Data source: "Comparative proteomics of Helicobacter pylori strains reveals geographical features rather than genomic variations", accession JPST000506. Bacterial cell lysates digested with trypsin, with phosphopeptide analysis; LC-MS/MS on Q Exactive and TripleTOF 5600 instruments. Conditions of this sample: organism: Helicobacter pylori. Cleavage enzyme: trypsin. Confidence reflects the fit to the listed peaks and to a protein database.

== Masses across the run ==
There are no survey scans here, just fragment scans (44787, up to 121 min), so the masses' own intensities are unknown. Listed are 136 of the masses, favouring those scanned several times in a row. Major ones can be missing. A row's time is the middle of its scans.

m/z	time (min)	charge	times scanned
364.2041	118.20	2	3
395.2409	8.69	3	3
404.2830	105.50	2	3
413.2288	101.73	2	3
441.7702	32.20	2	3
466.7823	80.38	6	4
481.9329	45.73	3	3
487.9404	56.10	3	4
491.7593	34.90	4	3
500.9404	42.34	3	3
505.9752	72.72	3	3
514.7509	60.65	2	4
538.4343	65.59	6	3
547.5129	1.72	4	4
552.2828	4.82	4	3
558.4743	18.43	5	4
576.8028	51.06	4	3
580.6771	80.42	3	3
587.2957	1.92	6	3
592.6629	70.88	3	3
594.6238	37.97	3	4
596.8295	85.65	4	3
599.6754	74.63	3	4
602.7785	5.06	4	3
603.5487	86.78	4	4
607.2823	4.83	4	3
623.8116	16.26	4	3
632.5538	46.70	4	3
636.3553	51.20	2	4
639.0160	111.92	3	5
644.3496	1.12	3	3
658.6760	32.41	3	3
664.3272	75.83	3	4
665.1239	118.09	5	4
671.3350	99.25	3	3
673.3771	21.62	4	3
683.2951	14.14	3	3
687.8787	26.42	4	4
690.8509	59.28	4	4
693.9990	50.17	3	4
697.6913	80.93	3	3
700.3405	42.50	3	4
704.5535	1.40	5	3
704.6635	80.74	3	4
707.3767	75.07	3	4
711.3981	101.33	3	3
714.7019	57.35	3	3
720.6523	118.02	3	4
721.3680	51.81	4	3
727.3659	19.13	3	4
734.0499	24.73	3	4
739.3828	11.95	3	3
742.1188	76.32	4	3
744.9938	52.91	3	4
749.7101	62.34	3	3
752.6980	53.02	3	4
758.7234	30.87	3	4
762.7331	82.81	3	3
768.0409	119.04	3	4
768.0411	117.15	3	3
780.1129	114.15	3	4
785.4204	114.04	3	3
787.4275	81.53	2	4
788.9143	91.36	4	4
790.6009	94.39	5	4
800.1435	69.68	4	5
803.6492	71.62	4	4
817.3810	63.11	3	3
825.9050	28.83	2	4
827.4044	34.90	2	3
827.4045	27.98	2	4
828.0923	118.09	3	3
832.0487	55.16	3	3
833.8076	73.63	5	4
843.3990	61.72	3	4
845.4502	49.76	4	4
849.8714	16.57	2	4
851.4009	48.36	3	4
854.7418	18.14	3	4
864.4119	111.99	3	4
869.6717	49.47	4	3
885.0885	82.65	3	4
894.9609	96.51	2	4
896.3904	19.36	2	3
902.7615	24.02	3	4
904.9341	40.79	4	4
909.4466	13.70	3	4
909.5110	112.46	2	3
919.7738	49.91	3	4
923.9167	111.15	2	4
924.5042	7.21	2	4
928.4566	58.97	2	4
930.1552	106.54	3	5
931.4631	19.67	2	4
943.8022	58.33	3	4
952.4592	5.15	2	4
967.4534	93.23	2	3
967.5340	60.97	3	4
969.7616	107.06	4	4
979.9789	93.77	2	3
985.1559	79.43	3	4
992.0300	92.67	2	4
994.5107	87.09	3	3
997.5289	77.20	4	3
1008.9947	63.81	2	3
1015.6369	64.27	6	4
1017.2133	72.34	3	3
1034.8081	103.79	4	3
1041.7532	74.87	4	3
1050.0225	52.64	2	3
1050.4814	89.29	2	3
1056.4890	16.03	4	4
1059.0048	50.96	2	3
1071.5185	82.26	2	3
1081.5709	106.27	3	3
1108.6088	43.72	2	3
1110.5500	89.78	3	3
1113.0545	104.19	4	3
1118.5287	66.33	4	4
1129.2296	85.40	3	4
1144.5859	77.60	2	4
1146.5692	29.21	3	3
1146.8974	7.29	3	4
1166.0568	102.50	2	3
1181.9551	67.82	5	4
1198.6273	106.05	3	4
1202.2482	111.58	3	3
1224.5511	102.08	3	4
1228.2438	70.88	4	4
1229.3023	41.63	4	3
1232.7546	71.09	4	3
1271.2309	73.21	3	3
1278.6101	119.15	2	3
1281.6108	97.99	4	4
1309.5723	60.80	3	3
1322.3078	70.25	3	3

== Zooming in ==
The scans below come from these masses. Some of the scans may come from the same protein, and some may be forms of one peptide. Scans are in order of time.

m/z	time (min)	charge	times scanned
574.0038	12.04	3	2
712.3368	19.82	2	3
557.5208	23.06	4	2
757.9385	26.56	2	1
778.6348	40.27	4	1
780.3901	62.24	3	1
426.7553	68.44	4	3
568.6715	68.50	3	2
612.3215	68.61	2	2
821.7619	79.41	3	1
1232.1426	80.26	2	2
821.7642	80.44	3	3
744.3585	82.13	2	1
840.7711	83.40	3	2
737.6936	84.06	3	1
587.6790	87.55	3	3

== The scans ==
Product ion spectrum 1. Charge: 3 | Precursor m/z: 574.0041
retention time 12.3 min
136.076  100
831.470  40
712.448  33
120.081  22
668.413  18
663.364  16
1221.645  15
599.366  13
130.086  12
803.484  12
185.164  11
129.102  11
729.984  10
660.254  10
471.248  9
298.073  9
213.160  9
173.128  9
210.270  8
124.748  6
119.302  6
Ranked matches:
* SRPLLTYILNM[Oxidation]VRK: uncertain
Protein: Oligoendopeptidase F, plasmid (pepF1, A0AAD1DBB7), if the peptide is right
Annotation: 129.102 -> y1-H2O, 130.086 -> y1-NH3, 136.076 -> imm(Y), 599.366 -> y5-CH4SO, 663.364 -> y5, 668.413 -> b6, 712.448 -> y6-CH4SO, 803.484 -> a7, 831.470 -> b7

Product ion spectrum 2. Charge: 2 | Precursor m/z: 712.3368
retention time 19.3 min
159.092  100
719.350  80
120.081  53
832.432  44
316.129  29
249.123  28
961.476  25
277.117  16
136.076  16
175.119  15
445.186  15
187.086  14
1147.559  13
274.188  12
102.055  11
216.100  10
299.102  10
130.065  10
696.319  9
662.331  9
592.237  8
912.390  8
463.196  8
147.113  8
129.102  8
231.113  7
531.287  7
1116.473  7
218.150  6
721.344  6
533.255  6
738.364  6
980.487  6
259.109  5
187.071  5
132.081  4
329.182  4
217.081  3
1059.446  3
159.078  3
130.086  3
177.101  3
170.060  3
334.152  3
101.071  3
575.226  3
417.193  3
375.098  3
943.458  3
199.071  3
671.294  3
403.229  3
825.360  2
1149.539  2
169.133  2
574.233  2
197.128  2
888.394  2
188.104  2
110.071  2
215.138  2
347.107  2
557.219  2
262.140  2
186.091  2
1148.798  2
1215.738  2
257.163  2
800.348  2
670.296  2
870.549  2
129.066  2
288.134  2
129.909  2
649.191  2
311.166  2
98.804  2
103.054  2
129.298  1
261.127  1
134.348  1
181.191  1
Ranked matches:
* EFWEIGMQEVR: secure
Protein: Oligoendopeptidase F, plasmid (pepF1, A0AAD1DBB7)
Annotation: 101.071 -> imm(Q), 102.055 -> a1, 120.081 -> imm(F), 159.092 -> imm(W), 175.119 -> y1, 249.123 -> a2, 257.163 -> y2-NH3, 259.109 -> b2-H2O, 274.188 -> y2, 277.117 -> b2, 288.134 -> int WE-CO, 316.129 -> int WE, 334.152 -> int FW, 403.229 -> y3, 445.186 -> b3-H2O, 463.196 -> b3, 531.287 -> y4, 574.233 -> b4-H2O, 592.237 -> b4, 662.331 -> y5, 719.350 -> y6, 832.432 -> y7, 943.458 -> y8-H2O, 961.476 -> y8, 1147.559 -> y9

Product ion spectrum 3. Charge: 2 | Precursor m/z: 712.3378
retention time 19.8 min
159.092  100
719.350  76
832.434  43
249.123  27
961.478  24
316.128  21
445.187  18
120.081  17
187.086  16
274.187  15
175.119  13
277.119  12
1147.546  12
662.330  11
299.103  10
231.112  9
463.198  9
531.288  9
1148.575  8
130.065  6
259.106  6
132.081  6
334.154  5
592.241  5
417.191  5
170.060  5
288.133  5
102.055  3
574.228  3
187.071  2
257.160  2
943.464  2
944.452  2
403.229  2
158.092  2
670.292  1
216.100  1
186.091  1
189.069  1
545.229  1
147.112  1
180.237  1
Same precursor as scan 2. Recurring here: that scan's y2, y3, y4, y5, y6, y7, y8 and y9.
Ranked matches:
* EFWEIGMQEVR: secure
Protein: Oligoendopeptidase F, plasmid (pepF1, A0AAD1DBB7)
Annotation: 102.055 -> a1, 120.081 -> imm(F), 158.092 -> y1-NH3, 159.092 -> imm(W), 175.119 -> y1, 189.069 -> int GM, 249.123 -> a2, 257.160 -> y2-NH3, 259.106 -> b2-H2O, 274.187 -> y2, 277.119 -> b2, 288.133 -> int WE-CO, 316.128 -> int WE, 334.154 -> int FW, 403.229 -> y3, 445.187 -> b3-H2O, 463.198 -> b3, 531.288 -> y4, 574.228 -> b4-H2O, 592.241 -> b4, 662.330 -> y5, 719.350 -> y6, 832.434 -> y7, 943.464 -> y8-H2O, 944.452 -> y8-NH3, 961.478 -> y8, 1147.546 -> y9

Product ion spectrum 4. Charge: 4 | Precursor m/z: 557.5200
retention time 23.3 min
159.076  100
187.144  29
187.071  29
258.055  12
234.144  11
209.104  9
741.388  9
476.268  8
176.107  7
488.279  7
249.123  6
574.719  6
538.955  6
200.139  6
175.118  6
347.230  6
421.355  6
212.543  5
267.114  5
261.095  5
Ranked matches:
* DAFTIAHEFGHM[Oxidation]IHQELSK: probable
Protein: Oligoendopeptidase F, plasmid (pepF1, A0AAD1DBB7)
Annotation: 159.076 -> a2, 187.071 -> b2, 209.104 -> int AH, 234.144 -> y2, 249.123 -> int FT, 347.230 -> y3, 476.268 -> y4, 741.388 -> y6

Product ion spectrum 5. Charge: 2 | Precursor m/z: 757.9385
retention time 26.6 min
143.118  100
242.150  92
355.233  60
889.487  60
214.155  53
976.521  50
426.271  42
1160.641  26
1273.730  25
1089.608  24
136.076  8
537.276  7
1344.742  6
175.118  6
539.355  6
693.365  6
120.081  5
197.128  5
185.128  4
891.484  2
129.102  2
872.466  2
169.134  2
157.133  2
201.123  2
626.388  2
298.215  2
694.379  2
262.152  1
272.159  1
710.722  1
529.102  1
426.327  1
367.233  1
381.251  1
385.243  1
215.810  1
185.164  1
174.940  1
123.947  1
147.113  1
Ranked matches:
* [Carbamidomethyl]-IALALSPVGVGAFSR: favoured
Protein: Oligoendopeptidase F, plasmid (pepF1, A0AAD1DBB7), if the peptide is right
Annotation: 120.081 -> imm(F), 143.118 -> a1, 157.133 -> int AL-CO, 169.134 -> int PV-CO, 175.118 -> y1, 185.128 -> int AL, 197.128 -> int PV, 201.123 -> int LS, 214.155 -> a2, 242.150 -> b2, 262.152 -> y2, 272.159 -> int ALS, 298.215 -> int LAL, 355.233 -> b3, 385.243 -> int LALS, 426.271 -> b4, 537.276 -> y5, 539.355 -> b5, 626.388 -> b6, 693.365 -> y7, 694.379 -> y7 M+1, 872.466 -> y9-NH3, 889.487 -> y9, 976.521 -> y10, 1089.608 -> y11, 1160.641 -> y12, 1273.730 -> y13

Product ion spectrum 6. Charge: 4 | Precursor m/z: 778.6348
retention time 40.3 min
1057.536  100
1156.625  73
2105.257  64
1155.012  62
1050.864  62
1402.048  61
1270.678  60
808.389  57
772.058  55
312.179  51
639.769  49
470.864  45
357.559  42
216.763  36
Ranked matches:
* HIDNQISQESVDSM[Oxidation]IEIVNANFSLVHR: uncertain
Protein: Oligoendopeptidase F, plasmid (pepF1, A0AAD1DBB7), if the peptide is right
Annotation: 312.179 -> y2, 808.389 -> b7, 1057.536 -> y9, 1156.625 -> y10

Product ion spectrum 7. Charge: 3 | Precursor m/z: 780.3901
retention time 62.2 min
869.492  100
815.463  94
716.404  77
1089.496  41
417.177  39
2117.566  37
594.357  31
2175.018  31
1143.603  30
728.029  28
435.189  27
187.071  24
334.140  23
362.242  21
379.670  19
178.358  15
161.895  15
Ranked matches:
* DAFTIAHEFGHMIHQELSKK: probable
Protein: Oligoendopeptidase F, plasmid (pepF1, A0AAD1DBB7)
Annotation: 187.071 -> b2, 334.140 -> b3, 362.242 -> y3, 417.177 -> b4-H2O, 435.189 -> b4, 869.492 -> y7, 1089.496 -> b10, 2175.018 -> b19-H2O

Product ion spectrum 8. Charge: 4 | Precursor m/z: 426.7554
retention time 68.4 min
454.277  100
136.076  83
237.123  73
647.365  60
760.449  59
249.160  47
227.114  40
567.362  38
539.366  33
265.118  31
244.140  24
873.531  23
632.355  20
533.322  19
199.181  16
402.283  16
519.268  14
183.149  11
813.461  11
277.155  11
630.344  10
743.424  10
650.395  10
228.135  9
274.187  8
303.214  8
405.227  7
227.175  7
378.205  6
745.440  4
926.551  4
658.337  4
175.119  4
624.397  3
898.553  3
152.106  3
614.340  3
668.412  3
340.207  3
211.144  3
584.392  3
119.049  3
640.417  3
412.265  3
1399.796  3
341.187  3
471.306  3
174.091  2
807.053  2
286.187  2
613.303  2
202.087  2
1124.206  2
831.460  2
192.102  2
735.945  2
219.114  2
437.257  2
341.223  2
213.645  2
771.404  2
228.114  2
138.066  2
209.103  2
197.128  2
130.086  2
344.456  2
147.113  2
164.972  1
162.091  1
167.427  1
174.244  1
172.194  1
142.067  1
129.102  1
Ranked matches:
* SRPLLTYILNMVRK: secure
Protein: Oligoendopeptidase F, plasmid (pepF1, A0AAD1DBB7)
Annotation: 129.102 -> y1-H2O, 130.086 -> y1-NH3, 136.076 -> imm(Y), 147.113 -> y1, 183.149 -> int PL-CO, 199.181 -> int LL-CO, 211.144 -> int PL, 227.114 -> b2-NH3, 227.175 -> int LL, 228.114 -> b2-NH3 M+1, 228.135 -> int LN, 237.123 -> int TY-CO, 244.140 -> b2, 249.160 -> int YI-CO, 265.118 -> int TY, 277.155 -> int YI, 286.187 -> y2-NH3, 303.214 -> y2, 341.223 -> int ILN, 378.205 -> int LTY, 402.283 -> y3, 454.277 -> b4, 533.322 -> y4, 539.366 -> a5, 567.362 -> b5, 630.344 -> y5-NH3, 640.417 -> a6, 647.365 -> y5, 650.395 -> b6-H2O, 668.412 -> b6, 743.424 -> y6-NH3, 760.449 -> y6, 813.461 -> b7-H2O, 873.531 -> y7, 926.551 -> b8-H2O

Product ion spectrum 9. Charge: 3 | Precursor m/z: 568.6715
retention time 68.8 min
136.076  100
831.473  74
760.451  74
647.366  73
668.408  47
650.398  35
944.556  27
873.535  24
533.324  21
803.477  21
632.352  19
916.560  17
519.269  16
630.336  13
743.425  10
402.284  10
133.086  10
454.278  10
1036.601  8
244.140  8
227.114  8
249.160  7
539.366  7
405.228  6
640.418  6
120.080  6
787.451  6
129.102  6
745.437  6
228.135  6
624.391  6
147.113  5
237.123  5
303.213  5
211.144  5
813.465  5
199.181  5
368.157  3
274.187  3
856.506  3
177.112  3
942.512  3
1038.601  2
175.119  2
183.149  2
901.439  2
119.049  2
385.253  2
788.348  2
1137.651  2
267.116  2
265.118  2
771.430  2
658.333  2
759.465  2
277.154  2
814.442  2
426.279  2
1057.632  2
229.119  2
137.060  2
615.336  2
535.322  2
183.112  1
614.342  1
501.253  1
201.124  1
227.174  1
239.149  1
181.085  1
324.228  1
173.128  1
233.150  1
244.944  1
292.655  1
The same neutral mass as scan 8, at another charge and at about the same time. Shared peaks include scan 8's b6, y1, y2, y3, y4, y5, y6 and y7.
Ranked matches:
* SRPLLTYILNMVRK: secure
Protein: Oligoendopeptidase F, plasmid (pepF1, A0AAD1DBB7)
Annotation: 129.102 -> y1-H2O, 136.076 -> imm(Y), 147.113 -> y1, 183.149 -> int PL-CO, 199.181 -> int LL-CO, 211.144 -> int PL, 227.114 -> b2-NH3, 227.174 -> int LL, 228.135 -> int LN, 237.123 -> int TY-CO, 244.140 -> b2, 249.160 -> int YI-CO, 265.118 -> int TY, 277.154 -> int YI, 303.213 -> y2, 324.228 -> int PLL, 385.253 -> y3-NH3, 402.284 -> y3, 426.279 -> a4, 454.278 -> b4, 501.253 -> int NMVR, 533.324 -> y4, 630.336 -> y5-NH3, 640.418 -> a6, 647.366 -> y5, 650.398 -> b6-H2O, 668.408 -> b6, 743.425 -> y6-NH3, 760.451 -> y6, 803.477 -> a7, 813.465 -> b7-H2O, 814.442 -> b7-NH3, 831.473 -> b7, 856.506 -> y7-NH3, 873.535 -> y7, 916.560 -> a8, 944.556 -> b8, 1036.601 -> y8, 1057.632 -> b9, 1137.651 -> y9

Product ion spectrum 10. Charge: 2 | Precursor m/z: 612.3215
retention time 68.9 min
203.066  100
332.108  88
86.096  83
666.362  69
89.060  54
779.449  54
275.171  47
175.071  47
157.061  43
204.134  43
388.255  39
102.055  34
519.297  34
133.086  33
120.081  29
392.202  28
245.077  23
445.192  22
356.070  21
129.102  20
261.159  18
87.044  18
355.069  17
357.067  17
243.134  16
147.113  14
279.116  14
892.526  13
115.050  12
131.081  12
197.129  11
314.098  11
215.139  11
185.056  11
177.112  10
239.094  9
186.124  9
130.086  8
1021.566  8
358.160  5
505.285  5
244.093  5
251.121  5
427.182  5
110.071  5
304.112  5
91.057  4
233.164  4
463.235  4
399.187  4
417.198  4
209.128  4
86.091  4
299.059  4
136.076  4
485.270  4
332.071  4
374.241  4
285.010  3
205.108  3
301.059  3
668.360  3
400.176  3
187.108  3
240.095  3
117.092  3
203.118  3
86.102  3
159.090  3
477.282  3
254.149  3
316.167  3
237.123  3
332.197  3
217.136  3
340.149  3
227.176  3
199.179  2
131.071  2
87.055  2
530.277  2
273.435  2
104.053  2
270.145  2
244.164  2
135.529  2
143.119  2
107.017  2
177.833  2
Ranked matches:
* SDELLFMLAGK: secure
Protein: Oligoendopeptidase F, plasmid (pepF1, A0AAD1DBB7)
Annotation: 86.096 -> imm(L/I), 102.055 -> imm(E), 104.053 -> imm(M), 120.081 -> imm(F), 129.102 -> y1-H2O, 130.086 -> y1-NH3, 147.113 -> y1, 175.071 -> a2, 185.056 -> b2-H2O, 186.124 -> y2-H2O, 187.108 -> y2-NH3, 199.179 -> int LL-CO, 203.066 -> b2, 204.134 -> y2, 215.139 -> int EL-CO, 227.176 -> int LL, 233.164 -> int LF-CO, 243.134 -> int EL, 245.077 -> int DE, 251.121 -> int FM-CO, 261.159 -> int LF, 275.171 -> y3, 279.116 -> int FM, 304.112 -> a3, 314.098 -> b3-H2O, 316.167 -> int MLA, 332.108 -> b3, 340.149 -> int DEL-H2O, 358.160 -> int DEL, 374.241 -> int LLF, 388.255 -> y4, 392.202 -> int LFM, 417.198 -> a4, 427.182 -> b4-H2O, 445.192 -> b4, 463.235 -> int FMLA, 505.285 -> int LLFM, 519.297 -> y5, 666.362 -> y6, 779.449 -> y7, 892.526 -> y8, 1021.566 -> y9

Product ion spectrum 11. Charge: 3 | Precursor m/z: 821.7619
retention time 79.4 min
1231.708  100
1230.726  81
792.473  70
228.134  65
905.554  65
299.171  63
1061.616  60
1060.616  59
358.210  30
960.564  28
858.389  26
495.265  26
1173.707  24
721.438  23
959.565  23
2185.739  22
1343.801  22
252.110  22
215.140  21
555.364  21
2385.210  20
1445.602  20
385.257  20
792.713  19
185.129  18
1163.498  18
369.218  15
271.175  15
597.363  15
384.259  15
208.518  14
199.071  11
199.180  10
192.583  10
Ranked matches:
* IPFEEQNLSEEEILALLHNPK: probable
Protein: Oligoendopeptidase F, plasmid (pepF1, A0AAD1DBB7)
Annotation: 358.210 -> b3, 495.265 -> y4, 721.438 -> y6, 792.473 -> y7, 858.389 -> b7, 905.554 -> y8, 1445.602 -> b12

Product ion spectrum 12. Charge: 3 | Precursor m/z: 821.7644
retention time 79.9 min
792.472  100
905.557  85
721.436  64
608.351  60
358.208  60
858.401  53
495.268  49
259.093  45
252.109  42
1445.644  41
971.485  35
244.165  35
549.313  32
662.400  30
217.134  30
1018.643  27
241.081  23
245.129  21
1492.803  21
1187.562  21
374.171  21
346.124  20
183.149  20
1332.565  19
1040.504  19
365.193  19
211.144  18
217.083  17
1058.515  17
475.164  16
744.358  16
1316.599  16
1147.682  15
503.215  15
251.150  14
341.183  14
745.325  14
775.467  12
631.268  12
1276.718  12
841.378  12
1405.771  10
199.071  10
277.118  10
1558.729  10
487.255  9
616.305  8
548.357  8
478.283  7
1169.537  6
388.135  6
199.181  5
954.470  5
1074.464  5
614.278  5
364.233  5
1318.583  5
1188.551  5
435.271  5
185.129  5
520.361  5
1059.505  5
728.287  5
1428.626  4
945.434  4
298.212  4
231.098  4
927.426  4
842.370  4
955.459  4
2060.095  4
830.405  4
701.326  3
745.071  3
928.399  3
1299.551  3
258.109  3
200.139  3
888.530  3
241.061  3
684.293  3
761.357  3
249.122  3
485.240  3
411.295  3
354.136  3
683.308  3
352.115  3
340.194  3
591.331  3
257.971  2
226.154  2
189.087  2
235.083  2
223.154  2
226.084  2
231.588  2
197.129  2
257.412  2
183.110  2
Same precursor as scan 11. Recurring here: scan 11's b7, y4, y6, y7 and y8.
Ranked matches:
* IPFEEQNLSEEEILALLHNPK: probable
Protein: Oligoendopeptidase F, plasmid (pepF1, A0AAD1DBB7)
Annotation: 183.149 -> a2, 185.129 -> int LA, 189.087 -> int SE-CO, 199.071 -> int SE-H2O, 211.144 -> b2, 217.083 -> int SE, 217.134 -> int PF-CO, 223.154 -> int LH-CO, 226.154 -> y2-H2O, 231.098 -> int EE-CO, 241.081 -> int EE-H2O, 244.165 -> y2, 245.129 -> int PF, 249.122 -> int FE-CO, 251.150 -> int LH, 252.109 -> int HN, 258.109 -> int EQ, 259.093 -> int EE, 277.118 -> int FE, 298.212 -> int ILA, 340.194 -> y3-H2O, 341.183 -> y3-NH3, 346.124 -> int SEE, 364.233 -> int LLH, 365.193 -> int LHN, 374.171 -> int PFE, 388.135 -> int EEE, 411.295 -> int ILAL, 435.271 -> int ALLH, 475.164 -> int SEEE, 478.283 -> int LLHN, 485.240 -> int EQNL, 487.255 -> b4, 495.268 -> y4, 503.215 -> int PFEE, 591.331 -> y5-NH3, 608.351 -> y5, 631.268 -> int PFEEQ, 721.436 -> y6, 744.358 -> b6, 745.325 -> int PFEEQN, 792.472 -> y7, 830.405 -> a7, 841.378 -> b7-NH3, 842.370 -> b7-NH3 M+1, 858.401 -> b7, 888.530 -> y8-NH3, 905.557 -> y8, 971.485 -> b8, 1018.643 -> y9, 1040.504 -> b9-H2O, 1058.515 -> b9, 1059.505 -> b9 M+1, 1147.682 -> y10, 1187.562 -> b10, 1188.551 -> b10 M+1, 1276.718 -> y11, 1316.599 -> b11, 1405.771 -> y12, 1428.626 -> b12-NH3, 1445.644 -> b12, 1492.803 -> y13, 1558.729 -> b13

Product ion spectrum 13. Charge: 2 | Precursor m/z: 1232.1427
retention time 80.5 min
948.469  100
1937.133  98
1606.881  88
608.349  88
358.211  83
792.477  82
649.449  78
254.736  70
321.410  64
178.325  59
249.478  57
Ranked matches:
* IPFEEQNLSEEEILALLHNPK: uncertain
Protein: Oligoendopeptidase F, plasmid (pepF1, A0AAD1DBB7), if the peptide is right
Annotation: 358.211 -> b3, 608.349 -> y5, 792.477 -> y7

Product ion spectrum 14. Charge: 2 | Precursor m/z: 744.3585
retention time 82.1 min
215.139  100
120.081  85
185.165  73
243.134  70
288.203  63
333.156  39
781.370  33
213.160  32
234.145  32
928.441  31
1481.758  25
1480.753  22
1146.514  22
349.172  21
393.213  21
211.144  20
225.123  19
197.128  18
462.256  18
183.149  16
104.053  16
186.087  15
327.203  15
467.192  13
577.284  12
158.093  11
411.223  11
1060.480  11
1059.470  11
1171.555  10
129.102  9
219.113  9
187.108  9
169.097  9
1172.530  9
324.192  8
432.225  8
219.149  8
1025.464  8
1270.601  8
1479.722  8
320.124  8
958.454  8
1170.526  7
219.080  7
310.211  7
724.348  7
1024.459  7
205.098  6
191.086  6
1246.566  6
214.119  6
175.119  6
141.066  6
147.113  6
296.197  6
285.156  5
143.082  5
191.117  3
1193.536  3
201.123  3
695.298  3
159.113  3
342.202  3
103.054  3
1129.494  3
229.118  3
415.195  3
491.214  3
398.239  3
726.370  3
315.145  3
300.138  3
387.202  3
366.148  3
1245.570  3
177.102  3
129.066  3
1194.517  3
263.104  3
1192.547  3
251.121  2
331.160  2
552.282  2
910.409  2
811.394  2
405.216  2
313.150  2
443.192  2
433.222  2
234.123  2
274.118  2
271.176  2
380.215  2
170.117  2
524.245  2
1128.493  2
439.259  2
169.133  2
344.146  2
Ranked matches:
* ELVSMFGFDIDSK: secure
Protein: Oligoendopeptidase F, plasmid (pepF1, A0AAD1DBB7)
Annotation: 104.053 -> imm(M), 120.081 -> imm(F), 129.102 -> y1-H2O, 147.113 -> y1, 159.113 -> int VS-CO, 169.097 -> int VS-H2O, 177.102 -> int FG-CO, 185.165 -> int LV-CO, 187.108 -> int VS, 191.086 -> int SM-CO, 201.123 -> int DI-CO, 205.098 -> int FG, 213.160 -> int LV, 215.139 -> a2, 219.080 -> int SM, 225.123 -> b2-H2O, 229.118 -> int DI, 234.145 -> y2, 243.134 -> b2, 263.104 -> int FD, 320.124 -> int GFD, 324.192 -> b3-H2O, 331.160 -> y3-H2O, 342.202 -> b3, 344.146 -> int DID, 349.172 -> y3, 366.148 -> int SMF, 411.223 -> b4-H2O, 462.256 -> y4, 467.192 -> int FGFD, 491.214 -> int FDID, 577.284 -> y5, 724.348 -> y6, 781.370 -> y7, 928.441 -> y8, 1128.493 -> y10-H2O, 1129.494 -> y10-NH3, 1146.514 -> y10

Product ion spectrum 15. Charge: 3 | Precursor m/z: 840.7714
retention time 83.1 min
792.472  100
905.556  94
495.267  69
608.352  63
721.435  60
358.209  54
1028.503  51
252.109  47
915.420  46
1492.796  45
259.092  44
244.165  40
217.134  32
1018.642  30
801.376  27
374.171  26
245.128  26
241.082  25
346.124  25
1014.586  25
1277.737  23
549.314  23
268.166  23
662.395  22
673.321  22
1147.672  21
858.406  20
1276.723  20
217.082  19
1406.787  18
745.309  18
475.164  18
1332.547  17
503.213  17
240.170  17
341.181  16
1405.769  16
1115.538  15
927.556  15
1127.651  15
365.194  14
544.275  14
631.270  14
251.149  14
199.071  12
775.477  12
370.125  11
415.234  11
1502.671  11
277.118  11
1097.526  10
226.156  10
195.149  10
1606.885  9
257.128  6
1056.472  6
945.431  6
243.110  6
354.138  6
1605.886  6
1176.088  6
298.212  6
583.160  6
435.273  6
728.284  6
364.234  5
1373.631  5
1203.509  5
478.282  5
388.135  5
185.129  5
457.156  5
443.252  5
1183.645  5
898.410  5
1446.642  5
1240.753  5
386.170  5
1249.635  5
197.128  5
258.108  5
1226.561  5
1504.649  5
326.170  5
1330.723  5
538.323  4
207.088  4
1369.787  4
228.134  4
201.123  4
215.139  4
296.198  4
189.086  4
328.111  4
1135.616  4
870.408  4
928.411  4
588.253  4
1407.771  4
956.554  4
Relative to scan 12, the neutral mass is about 57.02 Da heavier. The peaks in common include scan 12's y6, y7, y8, y9, y10, y11, y12 and y13. Shifted by that mass: scan 12's b2 to 268.166, b4 to 544.275, b6 to 801.376, b7 to 915.420, b8 to 1028.503.
Ranked matches:
* [Carbamidomethyl]-IPFEEQNLSEEEILALLHNPK: favoured
Protein: Oligoendopeptidase F, plasmid (pepF1, A0AAD1DBB7), if the peptide is right
Annotation: 185.129 -> int LA, 189.086 -> int SE-CO, 199.071 -> int SE-H2O, 201.123 -> int LS, 217.082 -> int SE, 217.134 -> int PF-CO, 226.156 -> y2-H2O, 228.134 -> int NL, 240.170 -> a2, 241.082 -> int EE-H2O, 243.110 -> int QN, 244.165 -> y2, 245.128 -> int PF, 251.149 -> int LH, 252.109 -> int HN, 258.108 -> int EQ, 259.092 -> int EE, 268.166 -> b2, 277.118 -> int FE, 298.212 -> int ILA, 328.111 -> int SEE-H2O, 341.181 -> y3-NH3, 346.124 -> int SEE, 358.209 -> y3, 364.234 -> int LLH, 365.194 -> int LHN, 370.125 -> int EEE-H2O, 374.171 -> int PFE, 388.135 -> int EEE, 415.234 -> b3, 435.273 -> int ALLH, 475.164 -> int SEEE, 478.282 -> int LLHN, 495.267 -> y4, 503.213 -> int PFEE, 544.275 -> b4, 608.352 -> y5, 631.270 -> int PFEEQ, 673.321 -> b5, 721.435 -> y6, 745.309 -> int PFEEQN, 792.472 -> y7, 801.376 -> b6, 905.556 -> y8, 915.420 -> b7, 1018.642 -> y9, 1028.503 -> b8, 1097.526 -> b9-H2O, 1115.538 -> b9, 1147.672 -> y10, 1226.561 -> b10-H2O, 1276.723 -> y11, 1277.737 -> y11 M+1, 1373.631 -> b11, 1405.769 -> y12, 1406.787 -> y12 M+1, 1407.771 -> y12 M+2, 1492.796 -> y13, 1502.671 -> b12, 1605.886 -> y14, 1606.885 -> y14 M+1

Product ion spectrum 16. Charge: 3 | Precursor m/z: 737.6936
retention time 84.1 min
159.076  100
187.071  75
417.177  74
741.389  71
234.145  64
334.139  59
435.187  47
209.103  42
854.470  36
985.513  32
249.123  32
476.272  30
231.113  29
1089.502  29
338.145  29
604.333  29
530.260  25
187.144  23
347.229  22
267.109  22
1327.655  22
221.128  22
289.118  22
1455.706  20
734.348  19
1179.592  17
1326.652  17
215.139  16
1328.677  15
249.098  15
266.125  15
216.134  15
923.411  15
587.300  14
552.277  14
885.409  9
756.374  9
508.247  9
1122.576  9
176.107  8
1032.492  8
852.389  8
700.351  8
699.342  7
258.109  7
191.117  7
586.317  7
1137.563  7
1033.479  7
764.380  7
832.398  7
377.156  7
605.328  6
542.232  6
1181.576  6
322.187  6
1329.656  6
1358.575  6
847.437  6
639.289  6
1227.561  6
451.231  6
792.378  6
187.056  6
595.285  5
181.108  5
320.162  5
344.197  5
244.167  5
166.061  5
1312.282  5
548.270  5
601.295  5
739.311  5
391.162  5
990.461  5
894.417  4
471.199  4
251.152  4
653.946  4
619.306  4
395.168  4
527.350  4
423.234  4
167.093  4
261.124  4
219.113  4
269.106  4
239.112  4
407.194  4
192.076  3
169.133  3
Compared with scan 4, this peptide measures about 15.99 Da lighter. Shared peaks include that scan's b2, y2, y3, y4 and y6.
Ranked matches:
* DAFTIAHEFGHMIHQELSK: secure
Protein: Oligoendopeptidase F, plasmid (pepF1, A0AAD1DBB7)
Annotation: 159.076 -> a2, 181.108 -> int AH-CO, 187.071 -> b2, 187.144 -> int TI-CO, 191.117 -> int AF-CO, 209.103 -> int AH, 215.139 -> int TI, 216.134 -> y2-H2O, 219.113 -> int AF, 221.128 -> int FT-CO, 231.113 -> int FT-H2O, 234.145 -> y2, 239.112 -> int HE-CO, 249.098 -> int HE-H2O, 249.123 -> int FT, 251.152 -> int IH, 258.109 -> int QE, 266.125 -> int HQ, 267.109 -> int HE, 269.106 -> int HM, 320.162 -> int AFT, 322.187 -> int IAH, 334.139 -> b3, 338.145 -> int AHE, 347.229 -> y3, 377.156 -> int HQE-H2O, 395.168 -> int HQE, 407.194 -> a4, 417.177 -> b4-H2O, 423.234 -> int TIAH, 435.187 -> b4, 451.231 -> int IAHE, 471.199 -> int HEFG, 476.272 -> y4, 508.247 -> int IHQE, 530.260 -> b5-H2O, 548.270 -> b5, 586.317 -> y5-H2O, 587.300 -> y5-NH3, 601.295 -> b6-H2O, 604.333 -> y5, 605.328 -> y5 M+1, 619.306 -> b6, 699.342 -> y18+++, 741.389 -> y6, 756.374 -> b7, 832.398 -> y14++, 854.470 -> y7, 885.409 -> b8, 985.513 -> y8, 1089.502 -> b10, 1122.576 -> y9, 1179.592 -> y10, 1326.652 -> y11, 1327.655 -> y11 M+1, 1328.677 -> y11 M+2, 1455.706 -> y12

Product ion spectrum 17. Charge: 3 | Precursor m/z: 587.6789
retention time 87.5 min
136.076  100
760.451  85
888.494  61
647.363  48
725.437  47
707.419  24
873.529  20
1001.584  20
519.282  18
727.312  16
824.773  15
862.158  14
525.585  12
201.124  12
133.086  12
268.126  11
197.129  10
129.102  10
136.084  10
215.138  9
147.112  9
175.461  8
Ranked matches:
* [Carbamidomethyl]-SRPLLTYILNMVRK: outside chance
Protein: Oligoendopeptidase F, plasmid (pepF1, A0AAD1DBB7), if the peptide is right
Annotation: 129.102 -> y1-H2O, 136.076 -> imm(Y), 147.112 -> y1, 197.129 -> int LT-H2O, 215.138 -> int LT, 647.363 -> y5, 707.419 -> b6-H2O, 725.437 -> b6, 760.451 -> y6, 873.529 -> y7, 888.494 -> b7, 1001.584 -> b8

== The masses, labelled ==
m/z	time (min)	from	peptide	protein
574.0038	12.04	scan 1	SRPLLTYILNM[Oxidation]VRK (uncertain)	pepF1, if the peptide is right
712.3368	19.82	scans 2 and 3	EFWEIGMQEVR	pepF1
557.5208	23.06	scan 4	DAFTIAHEFGHM[Oxidation]IHQELSK	pepF1
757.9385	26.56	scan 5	[Carbamidomethyl]-IALALSPVGVGAFSR (uncertain)	pepF1, if the peptide is right
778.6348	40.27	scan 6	HIDNQISQESVDSM[Oxidation]IEIVNANFSLVHR (uncertain)	pepF1, if the peptide is right
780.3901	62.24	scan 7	DAFTIAHEFGHMIHQELSKK	pepF1
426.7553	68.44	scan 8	SRPLLTYILNMVRK	pepF1
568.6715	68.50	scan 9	SRPLLTYILNMVRK	pepF1
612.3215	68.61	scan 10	SDELLFMLAGK	pepF1
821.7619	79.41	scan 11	IPFEEQNLSEEEILALLHNPK	pepF1
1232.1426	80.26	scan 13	IPFEEQNLSEEEILALLHNPK (uncertain)	pepF1, if the peptide is right
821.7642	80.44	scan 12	IPFEEQNLSEEEILALLHNPK	pepF1
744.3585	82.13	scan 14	ELVSMFGFDIDSK	pepF1
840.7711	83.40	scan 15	[Carbamidomethyl]-IPFEEQNLSEEEILALLHNPK (uncertain)	pepF1, if the peptide is right
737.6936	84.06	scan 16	DAFTIAHEFGHMIHQELSK	pepF1
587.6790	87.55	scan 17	[Carbamidomethyl]-SRPLLTYILNMVRK (only a guess)	pepF1, if the peptide is right

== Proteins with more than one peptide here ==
- Scans 2, 3, 4, 7, 8, 9, 10, 11, 12, 14 and 16: 7 peptides of Oligoendopeptidase F, plasmid (pepF1, A0AAD1DBB7). These scans cover residues 169-189, 207-220, 362-381, 415-425 and 540-563 of its 578 residues. Scans 1, 5, 6, 13, 15 and 17 may belong here too.